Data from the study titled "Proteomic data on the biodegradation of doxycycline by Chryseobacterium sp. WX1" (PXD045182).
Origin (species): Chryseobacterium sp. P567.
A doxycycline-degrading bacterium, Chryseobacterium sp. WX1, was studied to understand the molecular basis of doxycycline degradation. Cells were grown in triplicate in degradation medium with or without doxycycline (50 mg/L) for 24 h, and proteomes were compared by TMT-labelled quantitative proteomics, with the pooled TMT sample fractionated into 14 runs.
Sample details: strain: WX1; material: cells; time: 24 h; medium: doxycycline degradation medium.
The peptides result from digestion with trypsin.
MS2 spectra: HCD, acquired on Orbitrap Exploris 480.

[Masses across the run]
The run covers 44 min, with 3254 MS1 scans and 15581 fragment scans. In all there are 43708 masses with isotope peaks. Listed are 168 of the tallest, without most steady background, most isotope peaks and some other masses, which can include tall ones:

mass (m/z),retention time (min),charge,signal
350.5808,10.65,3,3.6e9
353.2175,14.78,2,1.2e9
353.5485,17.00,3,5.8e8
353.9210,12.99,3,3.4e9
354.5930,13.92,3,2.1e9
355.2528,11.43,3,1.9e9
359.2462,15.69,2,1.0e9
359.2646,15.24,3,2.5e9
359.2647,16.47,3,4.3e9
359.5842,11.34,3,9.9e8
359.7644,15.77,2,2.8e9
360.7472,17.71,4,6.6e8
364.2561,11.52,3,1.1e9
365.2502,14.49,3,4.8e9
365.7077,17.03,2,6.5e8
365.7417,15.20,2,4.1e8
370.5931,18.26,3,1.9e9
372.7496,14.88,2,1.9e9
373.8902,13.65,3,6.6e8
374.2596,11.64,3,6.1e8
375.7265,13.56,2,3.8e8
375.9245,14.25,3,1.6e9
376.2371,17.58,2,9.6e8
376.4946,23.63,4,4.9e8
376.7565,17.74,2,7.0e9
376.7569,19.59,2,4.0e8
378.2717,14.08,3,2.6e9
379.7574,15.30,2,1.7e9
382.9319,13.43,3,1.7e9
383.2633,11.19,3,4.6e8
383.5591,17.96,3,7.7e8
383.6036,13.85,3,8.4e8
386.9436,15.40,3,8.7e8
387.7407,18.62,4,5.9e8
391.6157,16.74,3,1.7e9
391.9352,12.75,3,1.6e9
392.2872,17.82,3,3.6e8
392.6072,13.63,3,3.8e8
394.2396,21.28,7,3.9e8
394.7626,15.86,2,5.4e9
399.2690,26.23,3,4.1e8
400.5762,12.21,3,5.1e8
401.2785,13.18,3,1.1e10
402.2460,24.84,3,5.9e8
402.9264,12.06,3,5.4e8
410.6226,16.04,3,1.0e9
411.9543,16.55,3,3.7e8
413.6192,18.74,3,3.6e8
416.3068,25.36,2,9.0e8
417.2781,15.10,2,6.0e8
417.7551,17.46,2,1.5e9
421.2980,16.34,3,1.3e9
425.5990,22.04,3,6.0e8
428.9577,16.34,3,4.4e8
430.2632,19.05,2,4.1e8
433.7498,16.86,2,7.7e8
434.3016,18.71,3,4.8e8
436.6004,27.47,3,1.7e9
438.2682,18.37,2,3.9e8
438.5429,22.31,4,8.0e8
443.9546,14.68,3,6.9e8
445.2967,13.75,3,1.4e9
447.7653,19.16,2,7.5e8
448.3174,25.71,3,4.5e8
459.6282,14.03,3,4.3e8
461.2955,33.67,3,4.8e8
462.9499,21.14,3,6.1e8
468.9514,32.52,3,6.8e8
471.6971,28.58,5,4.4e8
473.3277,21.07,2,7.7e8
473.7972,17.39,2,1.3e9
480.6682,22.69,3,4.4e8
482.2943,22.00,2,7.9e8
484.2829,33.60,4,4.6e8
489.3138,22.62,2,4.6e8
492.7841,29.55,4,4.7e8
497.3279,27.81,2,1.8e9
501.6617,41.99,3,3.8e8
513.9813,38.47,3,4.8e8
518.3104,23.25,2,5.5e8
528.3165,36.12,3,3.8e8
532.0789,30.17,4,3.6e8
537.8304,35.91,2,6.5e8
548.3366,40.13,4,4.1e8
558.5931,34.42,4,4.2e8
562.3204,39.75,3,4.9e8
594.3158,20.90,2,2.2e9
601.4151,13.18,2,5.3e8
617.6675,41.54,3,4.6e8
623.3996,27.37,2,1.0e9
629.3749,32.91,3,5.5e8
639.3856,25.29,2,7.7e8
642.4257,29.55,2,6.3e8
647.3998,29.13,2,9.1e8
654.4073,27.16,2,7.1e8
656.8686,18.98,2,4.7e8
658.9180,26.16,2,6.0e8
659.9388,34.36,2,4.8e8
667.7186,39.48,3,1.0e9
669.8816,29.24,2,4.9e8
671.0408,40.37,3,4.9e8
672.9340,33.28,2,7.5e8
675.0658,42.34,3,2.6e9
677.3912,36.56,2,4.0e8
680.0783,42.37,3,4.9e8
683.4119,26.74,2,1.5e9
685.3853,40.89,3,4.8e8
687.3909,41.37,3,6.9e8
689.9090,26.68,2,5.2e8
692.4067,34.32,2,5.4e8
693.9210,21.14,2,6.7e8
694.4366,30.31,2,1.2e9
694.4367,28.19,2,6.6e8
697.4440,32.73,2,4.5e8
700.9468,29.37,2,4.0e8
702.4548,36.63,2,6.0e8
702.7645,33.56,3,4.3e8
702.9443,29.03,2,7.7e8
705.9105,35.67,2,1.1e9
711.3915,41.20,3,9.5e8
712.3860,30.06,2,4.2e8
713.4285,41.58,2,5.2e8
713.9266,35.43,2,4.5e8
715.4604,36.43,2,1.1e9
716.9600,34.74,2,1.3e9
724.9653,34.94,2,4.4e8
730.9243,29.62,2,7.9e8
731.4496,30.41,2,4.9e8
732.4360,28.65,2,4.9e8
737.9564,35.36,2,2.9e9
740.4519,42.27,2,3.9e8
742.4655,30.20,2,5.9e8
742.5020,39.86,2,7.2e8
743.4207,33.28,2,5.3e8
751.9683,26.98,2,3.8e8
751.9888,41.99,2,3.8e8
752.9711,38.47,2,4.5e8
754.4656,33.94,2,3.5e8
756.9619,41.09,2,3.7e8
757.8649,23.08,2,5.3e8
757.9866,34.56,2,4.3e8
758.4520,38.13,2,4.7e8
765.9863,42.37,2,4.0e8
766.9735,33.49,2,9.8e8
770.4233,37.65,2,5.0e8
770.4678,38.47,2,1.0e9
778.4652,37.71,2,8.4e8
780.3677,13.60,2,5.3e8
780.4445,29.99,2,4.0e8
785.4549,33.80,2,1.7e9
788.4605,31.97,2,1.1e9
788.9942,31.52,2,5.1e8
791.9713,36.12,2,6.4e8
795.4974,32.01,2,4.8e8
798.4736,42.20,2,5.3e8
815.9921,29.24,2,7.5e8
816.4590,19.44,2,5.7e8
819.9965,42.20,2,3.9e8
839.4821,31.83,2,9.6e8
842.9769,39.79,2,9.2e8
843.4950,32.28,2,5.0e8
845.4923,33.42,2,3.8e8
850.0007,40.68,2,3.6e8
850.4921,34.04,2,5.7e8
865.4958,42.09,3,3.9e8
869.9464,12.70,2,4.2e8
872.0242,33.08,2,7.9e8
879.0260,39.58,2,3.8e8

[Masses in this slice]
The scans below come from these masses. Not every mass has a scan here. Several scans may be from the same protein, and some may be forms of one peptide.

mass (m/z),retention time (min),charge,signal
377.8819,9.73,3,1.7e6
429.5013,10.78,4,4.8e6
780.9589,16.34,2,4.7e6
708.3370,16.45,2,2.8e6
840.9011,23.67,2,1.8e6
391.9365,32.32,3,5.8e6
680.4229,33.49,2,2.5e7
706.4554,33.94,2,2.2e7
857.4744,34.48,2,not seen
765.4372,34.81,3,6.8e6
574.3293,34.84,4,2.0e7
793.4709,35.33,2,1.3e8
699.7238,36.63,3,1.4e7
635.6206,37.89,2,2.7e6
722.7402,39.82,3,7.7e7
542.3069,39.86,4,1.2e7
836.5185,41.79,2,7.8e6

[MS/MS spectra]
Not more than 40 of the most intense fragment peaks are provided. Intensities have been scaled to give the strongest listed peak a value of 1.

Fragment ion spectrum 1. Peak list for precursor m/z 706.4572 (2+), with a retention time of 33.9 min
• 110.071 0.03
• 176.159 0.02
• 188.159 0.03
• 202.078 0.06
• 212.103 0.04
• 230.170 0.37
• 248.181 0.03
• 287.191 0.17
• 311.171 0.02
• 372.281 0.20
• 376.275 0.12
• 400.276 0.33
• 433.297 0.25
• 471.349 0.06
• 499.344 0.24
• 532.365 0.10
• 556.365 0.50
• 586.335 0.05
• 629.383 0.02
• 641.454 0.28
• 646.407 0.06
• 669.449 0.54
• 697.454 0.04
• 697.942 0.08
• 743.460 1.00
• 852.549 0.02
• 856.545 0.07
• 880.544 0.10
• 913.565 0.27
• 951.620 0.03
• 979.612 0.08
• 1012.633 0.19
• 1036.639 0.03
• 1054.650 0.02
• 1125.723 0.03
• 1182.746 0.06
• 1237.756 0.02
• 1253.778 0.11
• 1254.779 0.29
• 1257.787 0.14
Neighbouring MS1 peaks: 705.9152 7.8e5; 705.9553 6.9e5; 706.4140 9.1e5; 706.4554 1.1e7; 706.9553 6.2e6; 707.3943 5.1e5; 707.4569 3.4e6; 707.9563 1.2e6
Candidate: (tmt)-GIVGLPNVGK(tmt)
Reliability: 0.99
From: Ribosome-binding ATPase YchF (ychF, A0A411DMJ1, Chryseobacterium indologenes)
Annotation: int. PN = 212.10; intact tag = 230.17; b1 = 287.19; int. PNV = 311.17; a2 = 372.28; y1 = 376.28; b2 = 400.28; y2 = 433.30; a3 = 471.35; b3 = 499.34; y3 = 532.37; b4 = 556.37; y4-17 = 629.38; a5 = 641.45; y4 = 646.41; b5 = 669.45; parent-18^2 = 697.45; parent-17^2 = 697.94; y5 = 743.46; a7 = 852.55; y6 = 856.55; b7 = 880.54; y7 = 913.57; a8 = 951.62; b8 = 979.61; y8 = 1012.63; b9 = 1036.64; y9 = 1125.72

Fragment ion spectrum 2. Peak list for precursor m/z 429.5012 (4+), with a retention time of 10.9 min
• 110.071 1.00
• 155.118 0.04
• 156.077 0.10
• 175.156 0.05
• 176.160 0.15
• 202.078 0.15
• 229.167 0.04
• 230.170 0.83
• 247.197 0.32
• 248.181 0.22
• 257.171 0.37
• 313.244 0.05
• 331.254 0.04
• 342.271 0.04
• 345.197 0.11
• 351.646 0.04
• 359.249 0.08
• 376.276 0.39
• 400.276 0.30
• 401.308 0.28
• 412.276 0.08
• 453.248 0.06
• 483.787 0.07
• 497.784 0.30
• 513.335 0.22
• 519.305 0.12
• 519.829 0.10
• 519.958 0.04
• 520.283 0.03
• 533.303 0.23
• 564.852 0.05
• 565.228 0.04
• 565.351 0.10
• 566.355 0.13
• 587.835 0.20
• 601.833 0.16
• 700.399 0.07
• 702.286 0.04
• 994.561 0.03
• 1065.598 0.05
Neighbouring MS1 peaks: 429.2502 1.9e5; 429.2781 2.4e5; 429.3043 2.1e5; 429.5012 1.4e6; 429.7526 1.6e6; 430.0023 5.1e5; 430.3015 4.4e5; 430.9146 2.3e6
Candidate: (tmt)-DK(tmt)YEAHHK(tmt)
Reliability: 0.99
From: Chaperone protein ClpB (clpB, A0A411DSM7, Chryseobacterium indologenes)
Annotation: imm. H = 110.07; intact tag = 230.17; y2^2 = 257.17; b1 = 345.20; y1-17 = 359.25; y1 = 376.28; b4^2 = 497.78; y2 = 513.34; b5^2 = 533.30; b6^2 = 601.83; b4 = 994.56; b5 = 1065.60

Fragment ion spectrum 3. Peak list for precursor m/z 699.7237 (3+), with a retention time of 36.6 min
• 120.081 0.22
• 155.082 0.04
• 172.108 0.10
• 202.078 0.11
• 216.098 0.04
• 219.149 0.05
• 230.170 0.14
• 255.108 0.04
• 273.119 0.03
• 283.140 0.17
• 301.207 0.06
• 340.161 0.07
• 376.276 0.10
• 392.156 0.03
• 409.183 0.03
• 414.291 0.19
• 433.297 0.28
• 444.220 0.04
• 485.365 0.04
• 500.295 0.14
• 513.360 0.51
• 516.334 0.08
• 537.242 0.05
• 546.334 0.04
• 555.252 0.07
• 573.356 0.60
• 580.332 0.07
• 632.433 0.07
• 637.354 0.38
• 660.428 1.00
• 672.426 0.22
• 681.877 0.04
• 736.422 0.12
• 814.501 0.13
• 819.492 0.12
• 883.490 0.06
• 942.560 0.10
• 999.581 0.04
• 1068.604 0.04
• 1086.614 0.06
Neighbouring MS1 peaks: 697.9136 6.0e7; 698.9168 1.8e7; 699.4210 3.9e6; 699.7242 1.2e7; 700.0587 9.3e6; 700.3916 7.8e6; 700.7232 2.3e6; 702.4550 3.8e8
Candidate: (tmt)-ALVFPGQGSQFVGM(ox)GK(tmt)
Reliability: 0.99
From: Malonyl CoA-acyl carrier protein transacylase (fabD, A0A411DR06, Chryseobacterium indologenes)
Annotation: imm. F = 120.08; int. PG = 155.08; int. SQ = 216.10; intact tag = 230.17; int. QGS-18 = 255.11; int. QGS = 273.12; int. PGQ = 283.14; b1 = 301.21; int. PGQG = 340.16; y1 = 376.28; b2 = 414.29; y2 = 433.30; a3 = 485.37; b3 = 513.36; y3-64 = 516.33; int. PGQGSQ = 555.25; y4-64 = 573.36; y3 = 580.33; a4 = 632.43; y4 = 637.35; b4 = 660.43; y5-64 = 672.43; y5 = 736.42; b6 = 814.50; y6-64 = 819.49; y6 = 883.49; b7 = 942.56; b8 = 999.58; b9-18 = 1068.60; b9 = 1086.61

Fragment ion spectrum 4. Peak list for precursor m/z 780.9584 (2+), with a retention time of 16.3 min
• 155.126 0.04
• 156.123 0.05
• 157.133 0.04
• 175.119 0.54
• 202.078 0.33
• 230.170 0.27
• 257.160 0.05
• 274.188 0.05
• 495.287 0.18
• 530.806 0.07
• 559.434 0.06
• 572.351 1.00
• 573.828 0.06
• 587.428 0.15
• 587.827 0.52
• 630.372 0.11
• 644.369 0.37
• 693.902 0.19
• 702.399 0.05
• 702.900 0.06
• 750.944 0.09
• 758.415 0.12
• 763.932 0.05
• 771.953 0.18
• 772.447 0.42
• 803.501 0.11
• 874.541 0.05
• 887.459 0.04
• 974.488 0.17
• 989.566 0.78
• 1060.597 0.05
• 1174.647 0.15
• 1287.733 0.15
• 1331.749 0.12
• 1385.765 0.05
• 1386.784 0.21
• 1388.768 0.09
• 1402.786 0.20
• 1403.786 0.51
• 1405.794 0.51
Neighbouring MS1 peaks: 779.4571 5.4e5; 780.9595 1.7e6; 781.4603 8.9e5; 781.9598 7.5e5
Candidate: (tmt)-K(tmt)SEADANLVR
Reliability: 0.99
From: Chaperone protein ClpB (clpB, A0A411DSM7, Chryseobacterium indologenes)
Annotation: y1 = 175.12; intact tag = 230.17; y2-17 = 257.16; y2 = 274.19; b5^2 = 495.29; b6^2 = 530.81; a1 = 559.43; y5 = 572.35; b1 = 587.43; b7^2 = 587.83; b8^2 = 644.37; b9^2 = 693.90; y7 = 758.42; parent-18^2 = 771.95; parent-17^2 = 772.45; b3 = 803.50; b4 = 874.54; y8 = 887.46; y9 = 974.49; b5 = 989.57; b6 = 1060.60; b7 = 1174.65; b8 = 1287.73

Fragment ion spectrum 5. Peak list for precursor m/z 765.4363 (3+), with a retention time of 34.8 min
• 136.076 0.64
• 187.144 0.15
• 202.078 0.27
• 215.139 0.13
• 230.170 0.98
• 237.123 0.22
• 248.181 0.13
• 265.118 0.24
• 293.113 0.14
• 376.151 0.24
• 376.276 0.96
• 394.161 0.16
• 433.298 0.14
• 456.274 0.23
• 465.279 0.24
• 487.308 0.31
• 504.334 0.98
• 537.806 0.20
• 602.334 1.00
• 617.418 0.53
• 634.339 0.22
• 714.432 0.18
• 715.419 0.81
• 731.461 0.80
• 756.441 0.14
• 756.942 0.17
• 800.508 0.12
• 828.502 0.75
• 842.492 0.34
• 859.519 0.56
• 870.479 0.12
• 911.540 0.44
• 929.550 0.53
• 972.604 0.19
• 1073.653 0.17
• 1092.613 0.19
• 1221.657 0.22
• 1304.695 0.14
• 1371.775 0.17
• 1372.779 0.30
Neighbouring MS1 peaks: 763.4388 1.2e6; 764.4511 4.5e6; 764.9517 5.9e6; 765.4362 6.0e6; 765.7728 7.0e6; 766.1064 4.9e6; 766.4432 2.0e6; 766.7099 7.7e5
Candidate: K(tmt)EDILTYETLQNLQK(tmt)
Reliability: 0.98
From: Ribosome-binding ATPase YchF (ychF, A0A411DMJ1, Chryseobacterium indologenes)
Annotation: imm. Y = 136.08; int. LT-28 = 187.14; int. LT = 215.14; intact tag = 230.17; int. TY-28 = 237.12; int. TY = 265.12; int. YE = 293.11; int. TYE-18 = 376.15; y1 = 376.28; int. TYE = 394.16; b6-18^2 = 456.27; b6^2 = 465.28; b2 = 487.31; y2 = 504.33; b7-18^2 = 537.81; b3 = 602.33; y3 = 617.42; y4-17 = 714.43; b4 = 715.42; y4 = 731.46; a5 = 800.51; b5 = 828.50; y5-17 = 842.49; y5 = 859.52; b6-18 = 911.54; b6 = 929.55; y6 = 972.60; y7 = 1073.65; b7 = 1092.61; b8 = 1221.66; b9-18 = 1304.70

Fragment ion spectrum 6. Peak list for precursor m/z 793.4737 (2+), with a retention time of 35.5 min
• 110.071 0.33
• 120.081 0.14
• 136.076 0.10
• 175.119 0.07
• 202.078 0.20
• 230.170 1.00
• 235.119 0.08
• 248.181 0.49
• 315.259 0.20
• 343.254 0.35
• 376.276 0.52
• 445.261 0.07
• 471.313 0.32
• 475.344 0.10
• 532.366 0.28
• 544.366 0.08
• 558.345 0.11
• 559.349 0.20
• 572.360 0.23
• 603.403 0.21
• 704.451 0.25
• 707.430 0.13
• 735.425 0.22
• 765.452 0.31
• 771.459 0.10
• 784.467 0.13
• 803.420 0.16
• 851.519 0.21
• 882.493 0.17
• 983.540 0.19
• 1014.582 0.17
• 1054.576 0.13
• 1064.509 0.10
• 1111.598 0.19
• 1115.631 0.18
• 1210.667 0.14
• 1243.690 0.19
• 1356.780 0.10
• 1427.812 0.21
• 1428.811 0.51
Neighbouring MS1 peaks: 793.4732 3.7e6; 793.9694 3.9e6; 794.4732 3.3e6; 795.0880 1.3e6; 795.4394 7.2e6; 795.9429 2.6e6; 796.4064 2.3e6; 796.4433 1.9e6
Candidate: (tmt)-LQTYFTAGVK(tmt)
Reliability: 0.99
From: Ribosome-binding ATPase YchF (ychF, A0A411DMJ1, Chryseobacterium indologenes)
Annotation: imm. F = 120.08; imm. Y = 136.08; intact tag = 230.17; a1 = 315.26; b1 = 343.25; y1 = 376.28; b2 = 471.31; y2 = 475.34; y3 = 532.37; a3 = 544.37; b3 = 572.36; y4 = 603.40; y5 = 704.45; a4 = 707.43; b4 = 735.43; parent-18^2 = 784.47; y6 = 851.52; b5 = 882.49; b6 = 983.54; y7 = 1014.58; b7 = 1054.58; b8 = 1111.60; y8 = 1115.63; b9 = 1210.67; y9 = 1243.69

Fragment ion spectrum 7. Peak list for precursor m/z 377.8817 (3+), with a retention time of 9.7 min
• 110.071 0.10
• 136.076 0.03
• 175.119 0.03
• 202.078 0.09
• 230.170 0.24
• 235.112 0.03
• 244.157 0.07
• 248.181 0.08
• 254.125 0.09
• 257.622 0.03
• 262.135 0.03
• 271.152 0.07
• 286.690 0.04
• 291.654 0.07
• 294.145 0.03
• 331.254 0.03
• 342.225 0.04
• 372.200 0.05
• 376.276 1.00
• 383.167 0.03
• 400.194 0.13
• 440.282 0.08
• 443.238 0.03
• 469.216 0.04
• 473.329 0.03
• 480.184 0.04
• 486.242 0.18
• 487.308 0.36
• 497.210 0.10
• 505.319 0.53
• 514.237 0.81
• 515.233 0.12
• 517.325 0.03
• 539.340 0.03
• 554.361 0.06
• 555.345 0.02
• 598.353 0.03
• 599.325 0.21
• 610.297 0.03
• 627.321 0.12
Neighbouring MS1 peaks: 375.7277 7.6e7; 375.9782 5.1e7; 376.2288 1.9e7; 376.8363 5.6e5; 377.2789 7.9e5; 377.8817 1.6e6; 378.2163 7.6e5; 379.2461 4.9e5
Candidate: NRENLEK(tmt)
Reliability: 0.99
From: Chaperone protein ClpB (clpB, A0A411DSM7, Chryseobacterium indologenes)
Annotation: intact tag = 230.17; y2-18^2 = 244.16; b2-17 = 254.13; b4^2 = 257.62; b2 = 271.15; y1 = 376.28; b3-17 = 383.17; b3 = 400.19; a4 = 486.24; y2-18 = 487.31; b4-17 = 497.21; y2 = 505.32; b4 = 514.24; a5 = 599.33; b5-17 = 610.30; b5 = 627.32

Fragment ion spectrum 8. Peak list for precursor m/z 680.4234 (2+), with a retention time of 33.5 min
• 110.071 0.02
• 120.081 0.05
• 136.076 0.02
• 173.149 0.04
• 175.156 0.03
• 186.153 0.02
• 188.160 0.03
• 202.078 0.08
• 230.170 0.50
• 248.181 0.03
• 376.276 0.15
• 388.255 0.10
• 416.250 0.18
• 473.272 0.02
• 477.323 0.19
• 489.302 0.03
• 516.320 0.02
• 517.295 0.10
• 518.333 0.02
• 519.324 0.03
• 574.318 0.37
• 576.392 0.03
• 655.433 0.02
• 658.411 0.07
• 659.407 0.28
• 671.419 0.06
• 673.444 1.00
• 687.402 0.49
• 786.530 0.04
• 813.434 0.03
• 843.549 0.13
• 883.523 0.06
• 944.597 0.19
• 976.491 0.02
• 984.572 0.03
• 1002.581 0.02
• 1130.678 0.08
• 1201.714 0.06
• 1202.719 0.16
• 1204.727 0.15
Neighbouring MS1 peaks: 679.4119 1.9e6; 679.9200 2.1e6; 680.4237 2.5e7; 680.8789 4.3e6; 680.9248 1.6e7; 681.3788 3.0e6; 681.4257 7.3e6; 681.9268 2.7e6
Candidate: (tmt)-WTGIPVTK(tmt)
Reliability: 0.99
From: Chaperone protein ClpB (clpB, A0A411DSM7, Chryseobacterium indologenes)
Annotation: intact tag = 230.17; y1 = 376.28; a1 = 388.26; b1 = 416.25; y2 = 477.32; a2 = 489.30; b2 = 517.30; b3 = 574.32; y3 = 576.39; y4-18 = 655.43; a4 = 659.41; parent-18^2 = 671.42; y4 = 673.44; b4 = 687.40; y5 = 786.53; y6 = 843.55; b6 = 883.52; y7 = 944.60; b7 = 984.57

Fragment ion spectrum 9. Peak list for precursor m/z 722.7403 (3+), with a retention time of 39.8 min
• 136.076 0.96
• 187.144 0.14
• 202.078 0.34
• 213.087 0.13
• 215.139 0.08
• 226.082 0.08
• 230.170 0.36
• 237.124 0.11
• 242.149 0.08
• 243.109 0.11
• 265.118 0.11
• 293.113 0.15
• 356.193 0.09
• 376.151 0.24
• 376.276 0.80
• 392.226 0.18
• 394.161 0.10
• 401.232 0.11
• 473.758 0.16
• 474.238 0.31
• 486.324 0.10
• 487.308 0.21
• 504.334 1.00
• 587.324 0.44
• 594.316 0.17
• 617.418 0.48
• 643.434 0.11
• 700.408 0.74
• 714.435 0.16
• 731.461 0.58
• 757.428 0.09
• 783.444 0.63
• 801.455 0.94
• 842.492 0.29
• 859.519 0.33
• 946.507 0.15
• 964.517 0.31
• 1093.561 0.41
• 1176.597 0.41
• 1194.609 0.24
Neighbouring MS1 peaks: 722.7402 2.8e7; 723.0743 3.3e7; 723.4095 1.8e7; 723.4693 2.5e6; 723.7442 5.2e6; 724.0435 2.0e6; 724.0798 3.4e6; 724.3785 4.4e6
Compared with scan 5, this peptide measures about 128.09 Da lighter. Recurring here: that scan's y1, y2, y3, y4 and y5. Shifted by that mass: scan 5's b3 to 474.24 (b2 here), b4 to 587.32 (b3 here), b5 to 700.41 (b4 here), b6 to 801.46 (b5 here), b7 to 964.52 (b6 here).
Candidate: (tmt)-EDILTYETLQNLQK(tmt)
Reliability: 0.99
From: Ribosome-binding ATPase YchF (ychF, A0A411DMJ1, Chryseobacterium indologenes)
Annotation: imm. Y = 136.08; int. LT-28 = 187.14; int. LT = 215.14; intact tag = 230.17; int. TY-28 = 237.12; int. LQ = 242.15; int. QN = 243.11; int. TY = 265.12; int. YE = 293.11; int. LQN = 356.19; int. TYE-18 = 376.15; y1 = 376.28; int. TYE = 394.16; b2 = 474.24; y2-18 = 486.32; y2-17 = 487.31; y2 = 504.33; b3 = 587.32; y3 = 617.42; b4 = 700.41; y4-17 = 714.44; y4 = 731.46; b5-18 = 783.44; b5 = 801.46; y5-17 = 842.49; y5 = 859.52; b6-18 = 946.51; b6 = 964.52; b7 = 1093.56; b8-18 = 1176.60; b8 = 1194.61

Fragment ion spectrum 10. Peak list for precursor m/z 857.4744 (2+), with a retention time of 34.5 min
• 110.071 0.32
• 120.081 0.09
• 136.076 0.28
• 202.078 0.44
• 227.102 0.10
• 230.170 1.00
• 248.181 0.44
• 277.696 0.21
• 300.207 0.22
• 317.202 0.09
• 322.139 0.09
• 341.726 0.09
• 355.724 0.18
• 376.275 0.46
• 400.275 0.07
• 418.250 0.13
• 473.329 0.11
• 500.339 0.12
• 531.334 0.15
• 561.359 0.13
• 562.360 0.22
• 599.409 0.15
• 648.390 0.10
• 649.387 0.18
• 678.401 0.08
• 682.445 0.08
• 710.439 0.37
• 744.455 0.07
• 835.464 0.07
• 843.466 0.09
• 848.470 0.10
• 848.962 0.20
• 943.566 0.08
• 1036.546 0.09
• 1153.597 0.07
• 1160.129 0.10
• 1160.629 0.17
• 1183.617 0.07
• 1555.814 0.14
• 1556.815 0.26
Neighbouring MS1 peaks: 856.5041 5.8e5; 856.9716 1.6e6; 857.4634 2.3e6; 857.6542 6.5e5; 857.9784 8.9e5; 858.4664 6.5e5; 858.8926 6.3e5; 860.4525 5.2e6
Candidate: (tmt)-STLFNC(cam)LSNAK(tmt) with an M+1 precursor
Reliability: 0.99
From: Ribosome-binding ATPase YchF (ychF, A0A411DMJ1, Chryseobacterium indologenes)
Annotation: imm. F = 120.08; intact tag = 230.17; b1 = 317.20; y1 = 376.28; b2 = 418.25; b3 = 531.33; y3 = 561.36; y3 M+1 = 562.36; y4 = 648.39; y4 M+1 = 649.39; b4 = 678.40

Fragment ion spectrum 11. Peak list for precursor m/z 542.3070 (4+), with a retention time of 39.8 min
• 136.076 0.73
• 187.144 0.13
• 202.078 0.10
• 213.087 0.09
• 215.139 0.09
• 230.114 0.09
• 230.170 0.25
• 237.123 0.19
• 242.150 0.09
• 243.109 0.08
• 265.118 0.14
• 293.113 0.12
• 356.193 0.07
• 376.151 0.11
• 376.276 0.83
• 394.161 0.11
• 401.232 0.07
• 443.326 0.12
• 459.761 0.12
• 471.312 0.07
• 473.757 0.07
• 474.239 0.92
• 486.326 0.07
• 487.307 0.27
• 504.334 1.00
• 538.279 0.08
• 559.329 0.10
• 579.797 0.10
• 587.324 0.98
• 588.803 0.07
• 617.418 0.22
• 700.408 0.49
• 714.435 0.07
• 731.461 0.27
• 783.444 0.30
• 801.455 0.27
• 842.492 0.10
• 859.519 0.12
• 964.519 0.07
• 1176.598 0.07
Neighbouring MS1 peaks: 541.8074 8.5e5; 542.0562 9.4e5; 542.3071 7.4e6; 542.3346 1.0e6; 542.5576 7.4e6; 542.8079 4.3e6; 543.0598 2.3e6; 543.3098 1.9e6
Same neutral mass as scan 9, in a different charge state and at about the same time. Recurring here: that scan's b4, b5, b6, y1, y2, y3, y4 and y5.
Candidate: (tmt)-EDILTYETLQNLQK(tmt)
Reliability: 0.99
From: Ribosome-binding ATPase YchF (ychF, A0A411DMJ1, Chryseobacterium indologenes)
Annotation: imm. Y = 136.08; int. LT-28 = 187.14; int. LT = 215.14; intact tag = 230.17; int. TY-28 = 237.12; int. LQ = 242.15; int. QN = 243.11; int. TY = 265.12; int. YE = 293.11; int. LQN = 356.19; int. TYE-18 = 376.15; y1 = 376.28; int. TYE = 394.16; b2 = 474.24; y2-18 = 486.33; y2-17 = 487.31; y2 = 504.33; a3 = 559.33; b3 = 587.32; y3 = 617.42; b4 = 700.41; y4-17 = 714.44; y4 = 731.46; b5-18 = 783.44; b5 = 801.46; y5-17 = 842.49; y5 = 859.52; b6 = 964.52; b8-18 = 1176.60

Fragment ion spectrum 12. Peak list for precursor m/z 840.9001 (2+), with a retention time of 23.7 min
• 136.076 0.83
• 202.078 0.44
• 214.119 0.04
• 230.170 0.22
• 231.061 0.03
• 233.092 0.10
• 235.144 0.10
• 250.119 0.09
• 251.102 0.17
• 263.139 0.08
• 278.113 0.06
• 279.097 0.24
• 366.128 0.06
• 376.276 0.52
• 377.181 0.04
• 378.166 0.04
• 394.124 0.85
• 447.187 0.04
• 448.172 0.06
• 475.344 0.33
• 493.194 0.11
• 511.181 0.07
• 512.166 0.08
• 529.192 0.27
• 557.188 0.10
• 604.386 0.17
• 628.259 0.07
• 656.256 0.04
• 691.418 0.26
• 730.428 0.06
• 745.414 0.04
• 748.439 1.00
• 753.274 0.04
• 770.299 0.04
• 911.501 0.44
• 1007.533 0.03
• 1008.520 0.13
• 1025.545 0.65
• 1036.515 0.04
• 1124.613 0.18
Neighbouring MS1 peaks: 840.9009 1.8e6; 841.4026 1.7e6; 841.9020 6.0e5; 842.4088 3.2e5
Candidate: YDDYVNYGSEVK(tmt)
Reliability: 0.99
From: Ribosome-binding ATPase YchF (ychF, A0A411DMJ1, Chryseobacterium indologenes) (or a close relative)
Annotation: imm. Y = 136.08; int. VN = 214.12; intact tag = 230.17; int. DD = 231.06; int. YV-28 = 235.14; int. NY-28 = 250.12; a2 = 251.10; int. YV = 263.14; int. NY = 278.11; b2 = 279.10; a3 = 366.13; y1 = 376.28; int. YVN = 377.18; int. DYV = 378.17; b3 = 394.12; y2 = 475.34; int. DDYV = 493.19; a4 = 529.19; b4 = 557.19; y3 = 604.39; a5 = 628.26; b5 = 656.26; y4 = 691.42; y5-18 = 730.43; y5 = 748.44; b6-17 = 753.27; b6 = 770.30; y6 = 911.50; y7-18 = 1007.53; y7-17 = 1008.52; y7 = 1025.55; y8 = 1124.61

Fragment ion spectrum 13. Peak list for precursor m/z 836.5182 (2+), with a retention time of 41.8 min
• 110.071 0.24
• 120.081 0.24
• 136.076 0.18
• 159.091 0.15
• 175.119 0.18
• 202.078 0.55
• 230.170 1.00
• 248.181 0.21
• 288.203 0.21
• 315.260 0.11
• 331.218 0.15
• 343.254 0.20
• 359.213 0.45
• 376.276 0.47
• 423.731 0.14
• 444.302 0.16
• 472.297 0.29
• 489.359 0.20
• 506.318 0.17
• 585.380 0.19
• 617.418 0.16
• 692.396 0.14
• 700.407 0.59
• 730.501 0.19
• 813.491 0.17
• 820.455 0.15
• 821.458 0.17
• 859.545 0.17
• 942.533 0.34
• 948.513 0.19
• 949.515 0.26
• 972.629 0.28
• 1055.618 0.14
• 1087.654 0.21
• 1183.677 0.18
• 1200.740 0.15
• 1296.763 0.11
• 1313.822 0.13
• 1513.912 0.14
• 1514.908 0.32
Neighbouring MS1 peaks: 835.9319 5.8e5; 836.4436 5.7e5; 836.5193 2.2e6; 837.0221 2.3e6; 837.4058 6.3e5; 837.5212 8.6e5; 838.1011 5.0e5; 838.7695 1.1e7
Candidate: (tmt)-EIIDIELQLK(tmt)
Reliability: 0.99
From: Ribosome-binding ATPase YchF (ychF, A0A411DMJ1, Chryseobacterium indologenes)
Annotation: intact tag = 230.17; a1 = 331.22; b1 = 359.21; y1 = 376.28; a2 = 444.30; b2 = 472.30; y2 = 489.36; b3 = 585.38; y3 = 617.42; b4 = 700.41; y4 = 730.50; b5 = 813.49; y5 = 859.55; b6 = 942.53; y6 = 972.63; b7 = 1055.62; y7 = 1087.65; b8 = 1183.68; y8 = 1200.74; b9 = 1296.76; y9 = 1313.82

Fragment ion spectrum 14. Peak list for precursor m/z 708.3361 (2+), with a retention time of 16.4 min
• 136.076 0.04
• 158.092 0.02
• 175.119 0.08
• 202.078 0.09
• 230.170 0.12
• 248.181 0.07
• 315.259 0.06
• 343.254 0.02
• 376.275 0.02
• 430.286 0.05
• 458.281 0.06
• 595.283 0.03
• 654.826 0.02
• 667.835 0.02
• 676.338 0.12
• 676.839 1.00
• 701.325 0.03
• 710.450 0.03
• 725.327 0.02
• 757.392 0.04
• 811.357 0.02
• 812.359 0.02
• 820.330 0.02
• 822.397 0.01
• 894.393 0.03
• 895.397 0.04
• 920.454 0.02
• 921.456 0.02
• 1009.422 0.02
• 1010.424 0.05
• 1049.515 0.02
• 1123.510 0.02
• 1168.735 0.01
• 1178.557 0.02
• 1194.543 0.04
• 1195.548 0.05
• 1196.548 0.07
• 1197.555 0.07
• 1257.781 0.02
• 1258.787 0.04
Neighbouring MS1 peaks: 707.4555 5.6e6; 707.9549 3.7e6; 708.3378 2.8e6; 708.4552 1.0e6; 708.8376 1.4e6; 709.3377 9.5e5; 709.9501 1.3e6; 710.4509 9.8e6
Candidate: (tmt)-IDM(ox)SEYQER
Reliability: 0.90
From: Chaperone protein ClpB (clpB, A0A411DSM7, Chryseobacterium indologenes)
Annotation: imm. Y = 136.08; y1-17 = 158.09; y1 = 175.12; intact tag = 230.17; a1 = 315.26; b1 = 343.25; a2 = 430.29; b2 = 458.28; y4 = 595.28; parent-64^2 = 676.34; b5-64 = 757.39; y6 = 811.36; y6 M+1 = 812.36; y7-64 = 894.39; b6-64 = 920.45; y8-64 = 1009.42

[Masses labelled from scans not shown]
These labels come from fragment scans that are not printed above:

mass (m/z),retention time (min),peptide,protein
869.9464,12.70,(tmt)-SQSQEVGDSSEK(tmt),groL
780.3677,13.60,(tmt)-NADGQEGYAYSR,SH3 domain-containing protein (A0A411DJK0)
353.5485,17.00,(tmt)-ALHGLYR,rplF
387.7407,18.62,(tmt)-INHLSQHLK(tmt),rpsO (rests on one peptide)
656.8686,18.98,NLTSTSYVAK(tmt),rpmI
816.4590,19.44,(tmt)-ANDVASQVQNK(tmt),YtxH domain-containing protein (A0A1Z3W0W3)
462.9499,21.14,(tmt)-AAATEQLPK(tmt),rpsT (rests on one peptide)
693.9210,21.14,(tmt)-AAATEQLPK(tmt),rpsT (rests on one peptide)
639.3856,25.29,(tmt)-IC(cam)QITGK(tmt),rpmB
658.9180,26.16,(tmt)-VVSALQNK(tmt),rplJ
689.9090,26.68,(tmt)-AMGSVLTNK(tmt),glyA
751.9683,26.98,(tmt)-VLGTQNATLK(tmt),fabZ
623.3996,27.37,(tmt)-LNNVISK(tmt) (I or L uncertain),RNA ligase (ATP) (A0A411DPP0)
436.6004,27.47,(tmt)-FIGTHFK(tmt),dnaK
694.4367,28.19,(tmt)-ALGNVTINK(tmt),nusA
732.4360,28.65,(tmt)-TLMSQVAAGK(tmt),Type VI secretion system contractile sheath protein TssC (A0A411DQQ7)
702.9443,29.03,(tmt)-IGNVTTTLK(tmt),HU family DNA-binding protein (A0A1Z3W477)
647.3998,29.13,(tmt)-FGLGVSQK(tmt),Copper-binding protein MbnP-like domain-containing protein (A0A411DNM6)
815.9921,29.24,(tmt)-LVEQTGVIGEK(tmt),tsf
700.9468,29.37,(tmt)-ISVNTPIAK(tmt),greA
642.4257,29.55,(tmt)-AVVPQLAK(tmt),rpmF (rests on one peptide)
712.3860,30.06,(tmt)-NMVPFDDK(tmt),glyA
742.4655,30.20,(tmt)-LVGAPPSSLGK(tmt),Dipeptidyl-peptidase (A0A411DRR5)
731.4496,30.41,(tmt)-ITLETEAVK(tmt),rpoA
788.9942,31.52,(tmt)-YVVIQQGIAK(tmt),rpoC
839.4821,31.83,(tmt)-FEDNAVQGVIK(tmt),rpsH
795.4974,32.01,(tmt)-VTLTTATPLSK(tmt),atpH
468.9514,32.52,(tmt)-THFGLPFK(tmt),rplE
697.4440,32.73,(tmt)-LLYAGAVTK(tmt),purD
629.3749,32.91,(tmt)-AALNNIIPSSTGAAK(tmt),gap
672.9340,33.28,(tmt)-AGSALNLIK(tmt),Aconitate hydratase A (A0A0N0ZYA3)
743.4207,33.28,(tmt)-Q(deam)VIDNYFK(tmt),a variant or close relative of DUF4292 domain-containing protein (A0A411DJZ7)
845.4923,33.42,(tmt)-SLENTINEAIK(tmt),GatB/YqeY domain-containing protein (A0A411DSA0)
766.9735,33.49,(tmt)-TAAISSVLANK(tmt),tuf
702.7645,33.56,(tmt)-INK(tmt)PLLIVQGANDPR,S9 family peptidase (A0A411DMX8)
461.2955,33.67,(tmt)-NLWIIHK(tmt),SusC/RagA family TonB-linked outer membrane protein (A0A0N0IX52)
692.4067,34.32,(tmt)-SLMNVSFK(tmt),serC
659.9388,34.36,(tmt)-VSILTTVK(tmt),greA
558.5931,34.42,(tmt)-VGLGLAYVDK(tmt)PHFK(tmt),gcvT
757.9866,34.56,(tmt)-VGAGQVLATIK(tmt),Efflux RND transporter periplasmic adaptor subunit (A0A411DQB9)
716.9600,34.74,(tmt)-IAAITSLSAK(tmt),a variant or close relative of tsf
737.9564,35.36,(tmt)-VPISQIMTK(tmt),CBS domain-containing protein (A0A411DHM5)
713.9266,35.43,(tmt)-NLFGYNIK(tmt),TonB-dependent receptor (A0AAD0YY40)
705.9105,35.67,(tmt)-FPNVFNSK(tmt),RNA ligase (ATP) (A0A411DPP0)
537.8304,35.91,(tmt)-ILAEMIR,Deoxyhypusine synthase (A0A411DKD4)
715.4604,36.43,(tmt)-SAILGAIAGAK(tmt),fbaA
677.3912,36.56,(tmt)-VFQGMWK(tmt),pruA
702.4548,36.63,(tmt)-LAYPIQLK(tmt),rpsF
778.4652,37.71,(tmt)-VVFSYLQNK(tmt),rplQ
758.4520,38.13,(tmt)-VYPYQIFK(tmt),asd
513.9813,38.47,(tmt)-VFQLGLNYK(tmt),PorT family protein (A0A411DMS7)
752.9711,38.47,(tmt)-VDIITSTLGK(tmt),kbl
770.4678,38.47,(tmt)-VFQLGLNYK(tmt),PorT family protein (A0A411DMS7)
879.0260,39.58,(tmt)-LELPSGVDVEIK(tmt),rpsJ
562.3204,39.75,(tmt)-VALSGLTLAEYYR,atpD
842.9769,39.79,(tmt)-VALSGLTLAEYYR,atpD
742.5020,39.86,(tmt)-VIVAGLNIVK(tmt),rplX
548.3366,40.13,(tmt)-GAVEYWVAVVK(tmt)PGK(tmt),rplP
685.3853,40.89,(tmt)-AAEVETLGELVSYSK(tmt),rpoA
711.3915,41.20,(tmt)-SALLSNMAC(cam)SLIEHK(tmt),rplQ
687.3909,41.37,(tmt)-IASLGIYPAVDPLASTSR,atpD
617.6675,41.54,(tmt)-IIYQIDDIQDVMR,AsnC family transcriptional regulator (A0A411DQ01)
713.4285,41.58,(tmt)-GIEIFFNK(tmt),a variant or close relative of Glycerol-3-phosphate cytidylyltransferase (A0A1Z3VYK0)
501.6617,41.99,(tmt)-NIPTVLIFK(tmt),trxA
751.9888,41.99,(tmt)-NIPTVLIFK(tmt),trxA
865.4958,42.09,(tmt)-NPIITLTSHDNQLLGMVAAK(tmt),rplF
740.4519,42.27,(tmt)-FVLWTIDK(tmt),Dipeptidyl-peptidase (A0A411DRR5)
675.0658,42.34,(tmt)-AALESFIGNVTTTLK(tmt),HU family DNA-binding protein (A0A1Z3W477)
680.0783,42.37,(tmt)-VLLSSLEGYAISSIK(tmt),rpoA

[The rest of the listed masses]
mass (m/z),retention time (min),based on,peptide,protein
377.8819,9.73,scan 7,NRENLEK(tmt),clpB
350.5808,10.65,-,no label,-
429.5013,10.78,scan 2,(tmt)-DK(tmt)YEAHHK(tmt),clpB
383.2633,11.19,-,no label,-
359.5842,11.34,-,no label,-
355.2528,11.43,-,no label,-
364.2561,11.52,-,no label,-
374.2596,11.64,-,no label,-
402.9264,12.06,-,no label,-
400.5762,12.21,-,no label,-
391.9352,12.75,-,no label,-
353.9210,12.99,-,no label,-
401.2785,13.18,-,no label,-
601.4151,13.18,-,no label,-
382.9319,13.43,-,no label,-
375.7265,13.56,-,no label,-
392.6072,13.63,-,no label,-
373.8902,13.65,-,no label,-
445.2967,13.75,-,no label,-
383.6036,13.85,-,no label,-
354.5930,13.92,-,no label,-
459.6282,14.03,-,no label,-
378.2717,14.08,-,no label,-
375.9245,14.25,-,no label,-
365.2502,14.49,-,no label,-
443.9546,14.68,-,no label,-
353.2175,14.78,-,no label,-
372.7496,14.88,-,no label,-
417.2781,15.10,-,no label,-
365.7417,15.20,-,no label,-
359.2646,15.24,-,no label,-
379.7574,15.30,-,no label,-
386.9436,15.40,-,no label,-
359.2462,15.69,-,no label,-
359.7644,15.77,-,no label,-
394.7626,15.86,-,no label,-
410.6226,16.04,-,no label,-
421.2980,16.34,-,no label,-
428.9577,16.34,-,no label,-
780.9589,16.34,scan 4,(tmt)-K(tmt)SEADANLVR,clpB
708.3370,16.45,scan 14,(tmt)-IDM(ox)SEYQER,clpB
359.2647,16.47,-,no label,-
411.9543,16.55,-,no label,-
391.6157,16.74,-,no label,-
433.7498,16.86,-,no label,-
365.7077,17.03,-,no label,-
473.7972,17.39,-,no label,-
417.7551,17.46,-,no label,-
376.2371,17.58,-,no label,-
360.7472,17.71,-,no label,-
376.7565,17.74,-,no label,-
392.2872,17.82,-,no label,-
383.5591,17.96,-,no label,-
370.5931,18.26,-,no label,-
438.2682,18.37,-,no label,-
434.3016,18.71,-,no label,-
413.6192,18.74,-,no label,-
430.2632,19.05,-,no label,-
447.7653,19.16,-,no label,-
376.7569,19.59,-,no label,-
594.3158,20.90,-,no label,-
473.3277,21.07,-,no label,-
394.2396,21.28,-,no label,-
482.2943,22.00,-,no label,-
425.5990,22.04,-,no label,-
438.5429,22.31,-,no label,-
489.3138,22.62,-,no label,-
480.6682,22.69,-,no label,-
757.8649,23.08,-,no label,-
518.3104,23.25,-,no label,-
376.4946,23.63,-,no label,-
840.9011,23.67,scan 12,YDDYVNYGSEVK(tmt),ychF (or a close relative)
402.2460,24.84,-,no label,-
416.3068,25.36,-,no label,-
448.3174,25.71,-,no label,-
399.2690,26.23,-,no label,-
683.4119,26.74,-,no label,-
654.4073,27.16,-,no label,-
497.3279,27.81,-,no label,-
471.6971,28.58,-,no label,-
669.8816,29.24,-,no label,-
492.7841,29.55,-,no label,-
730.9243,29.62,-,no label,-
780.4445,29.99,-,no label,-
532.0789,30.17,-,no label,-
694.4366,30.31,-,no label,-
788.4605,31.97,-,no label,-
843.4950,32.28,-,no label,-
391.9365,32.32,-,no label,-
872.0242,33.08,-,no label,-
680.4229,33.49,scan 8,(tmt)-WTGIPVTK(tmt),clpB
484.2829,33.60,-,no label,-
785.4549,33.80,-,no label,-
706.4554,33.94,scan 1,(tmt)-GIVGLPNVGK(tmt),ychF
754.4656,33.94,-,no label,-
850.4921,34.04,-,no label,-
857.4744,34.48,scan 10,(tmt)-STLFNC(cam)LSNAK(tmt) with an M+1 precursor,ychF
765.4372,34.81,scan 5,K(tmt)EDILTYETLQNLQK(tmt),ychF
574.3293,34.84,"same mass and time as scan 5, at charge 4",K(tmt)EDILTYETLQNLQK(tmt),ychF
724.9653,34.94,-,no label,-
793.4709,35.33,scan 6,(tmt)-LQTYFTAGVK(tmt),ychF
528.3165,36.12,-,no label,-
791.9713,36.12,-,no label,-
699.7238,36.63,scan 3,(tmt)-ALVFPGQGSQFVGM(ox)GK(tmt),fabD
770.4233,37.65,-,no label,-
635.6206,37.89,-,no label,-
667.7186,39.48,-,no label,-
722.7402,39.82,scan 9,(tmt)-EDILTYETLQNLQK(tmt),ychF
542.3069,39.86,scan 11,(tmt)-EDILTYETLQNLQK(tmt),ychF
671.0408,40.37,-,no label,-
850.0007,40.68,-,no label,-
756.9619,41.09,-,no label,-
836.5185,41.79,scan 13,(tmt)-EIIDIELQLK(tmt),ychF
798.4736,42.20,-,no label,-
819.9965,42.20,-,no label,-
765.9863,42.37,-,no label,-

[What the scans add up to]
- Scans 1, 5, 6, 9, 10, 11, 12 and 13: 7 peptides of Ribosome-binding ATPase YchF (ychF, A0A411DMJ1, Chryseobacterium indologenes). These scans cover residues 4-24, 124-133, 154-168, 279-288 and 324-335 of its 363 residues. 1 of the peptides could also come from a close relative.
- Scans 2, 4, 7, 8 and 14: 5 peptides of Chaperone protein ClpB (clpB, A0A411DSM7, Chryseobacterium indologenes). These scans cover residues 52-61, 64-70, 353-360, 539-546 and 628-636 of its 863 residues.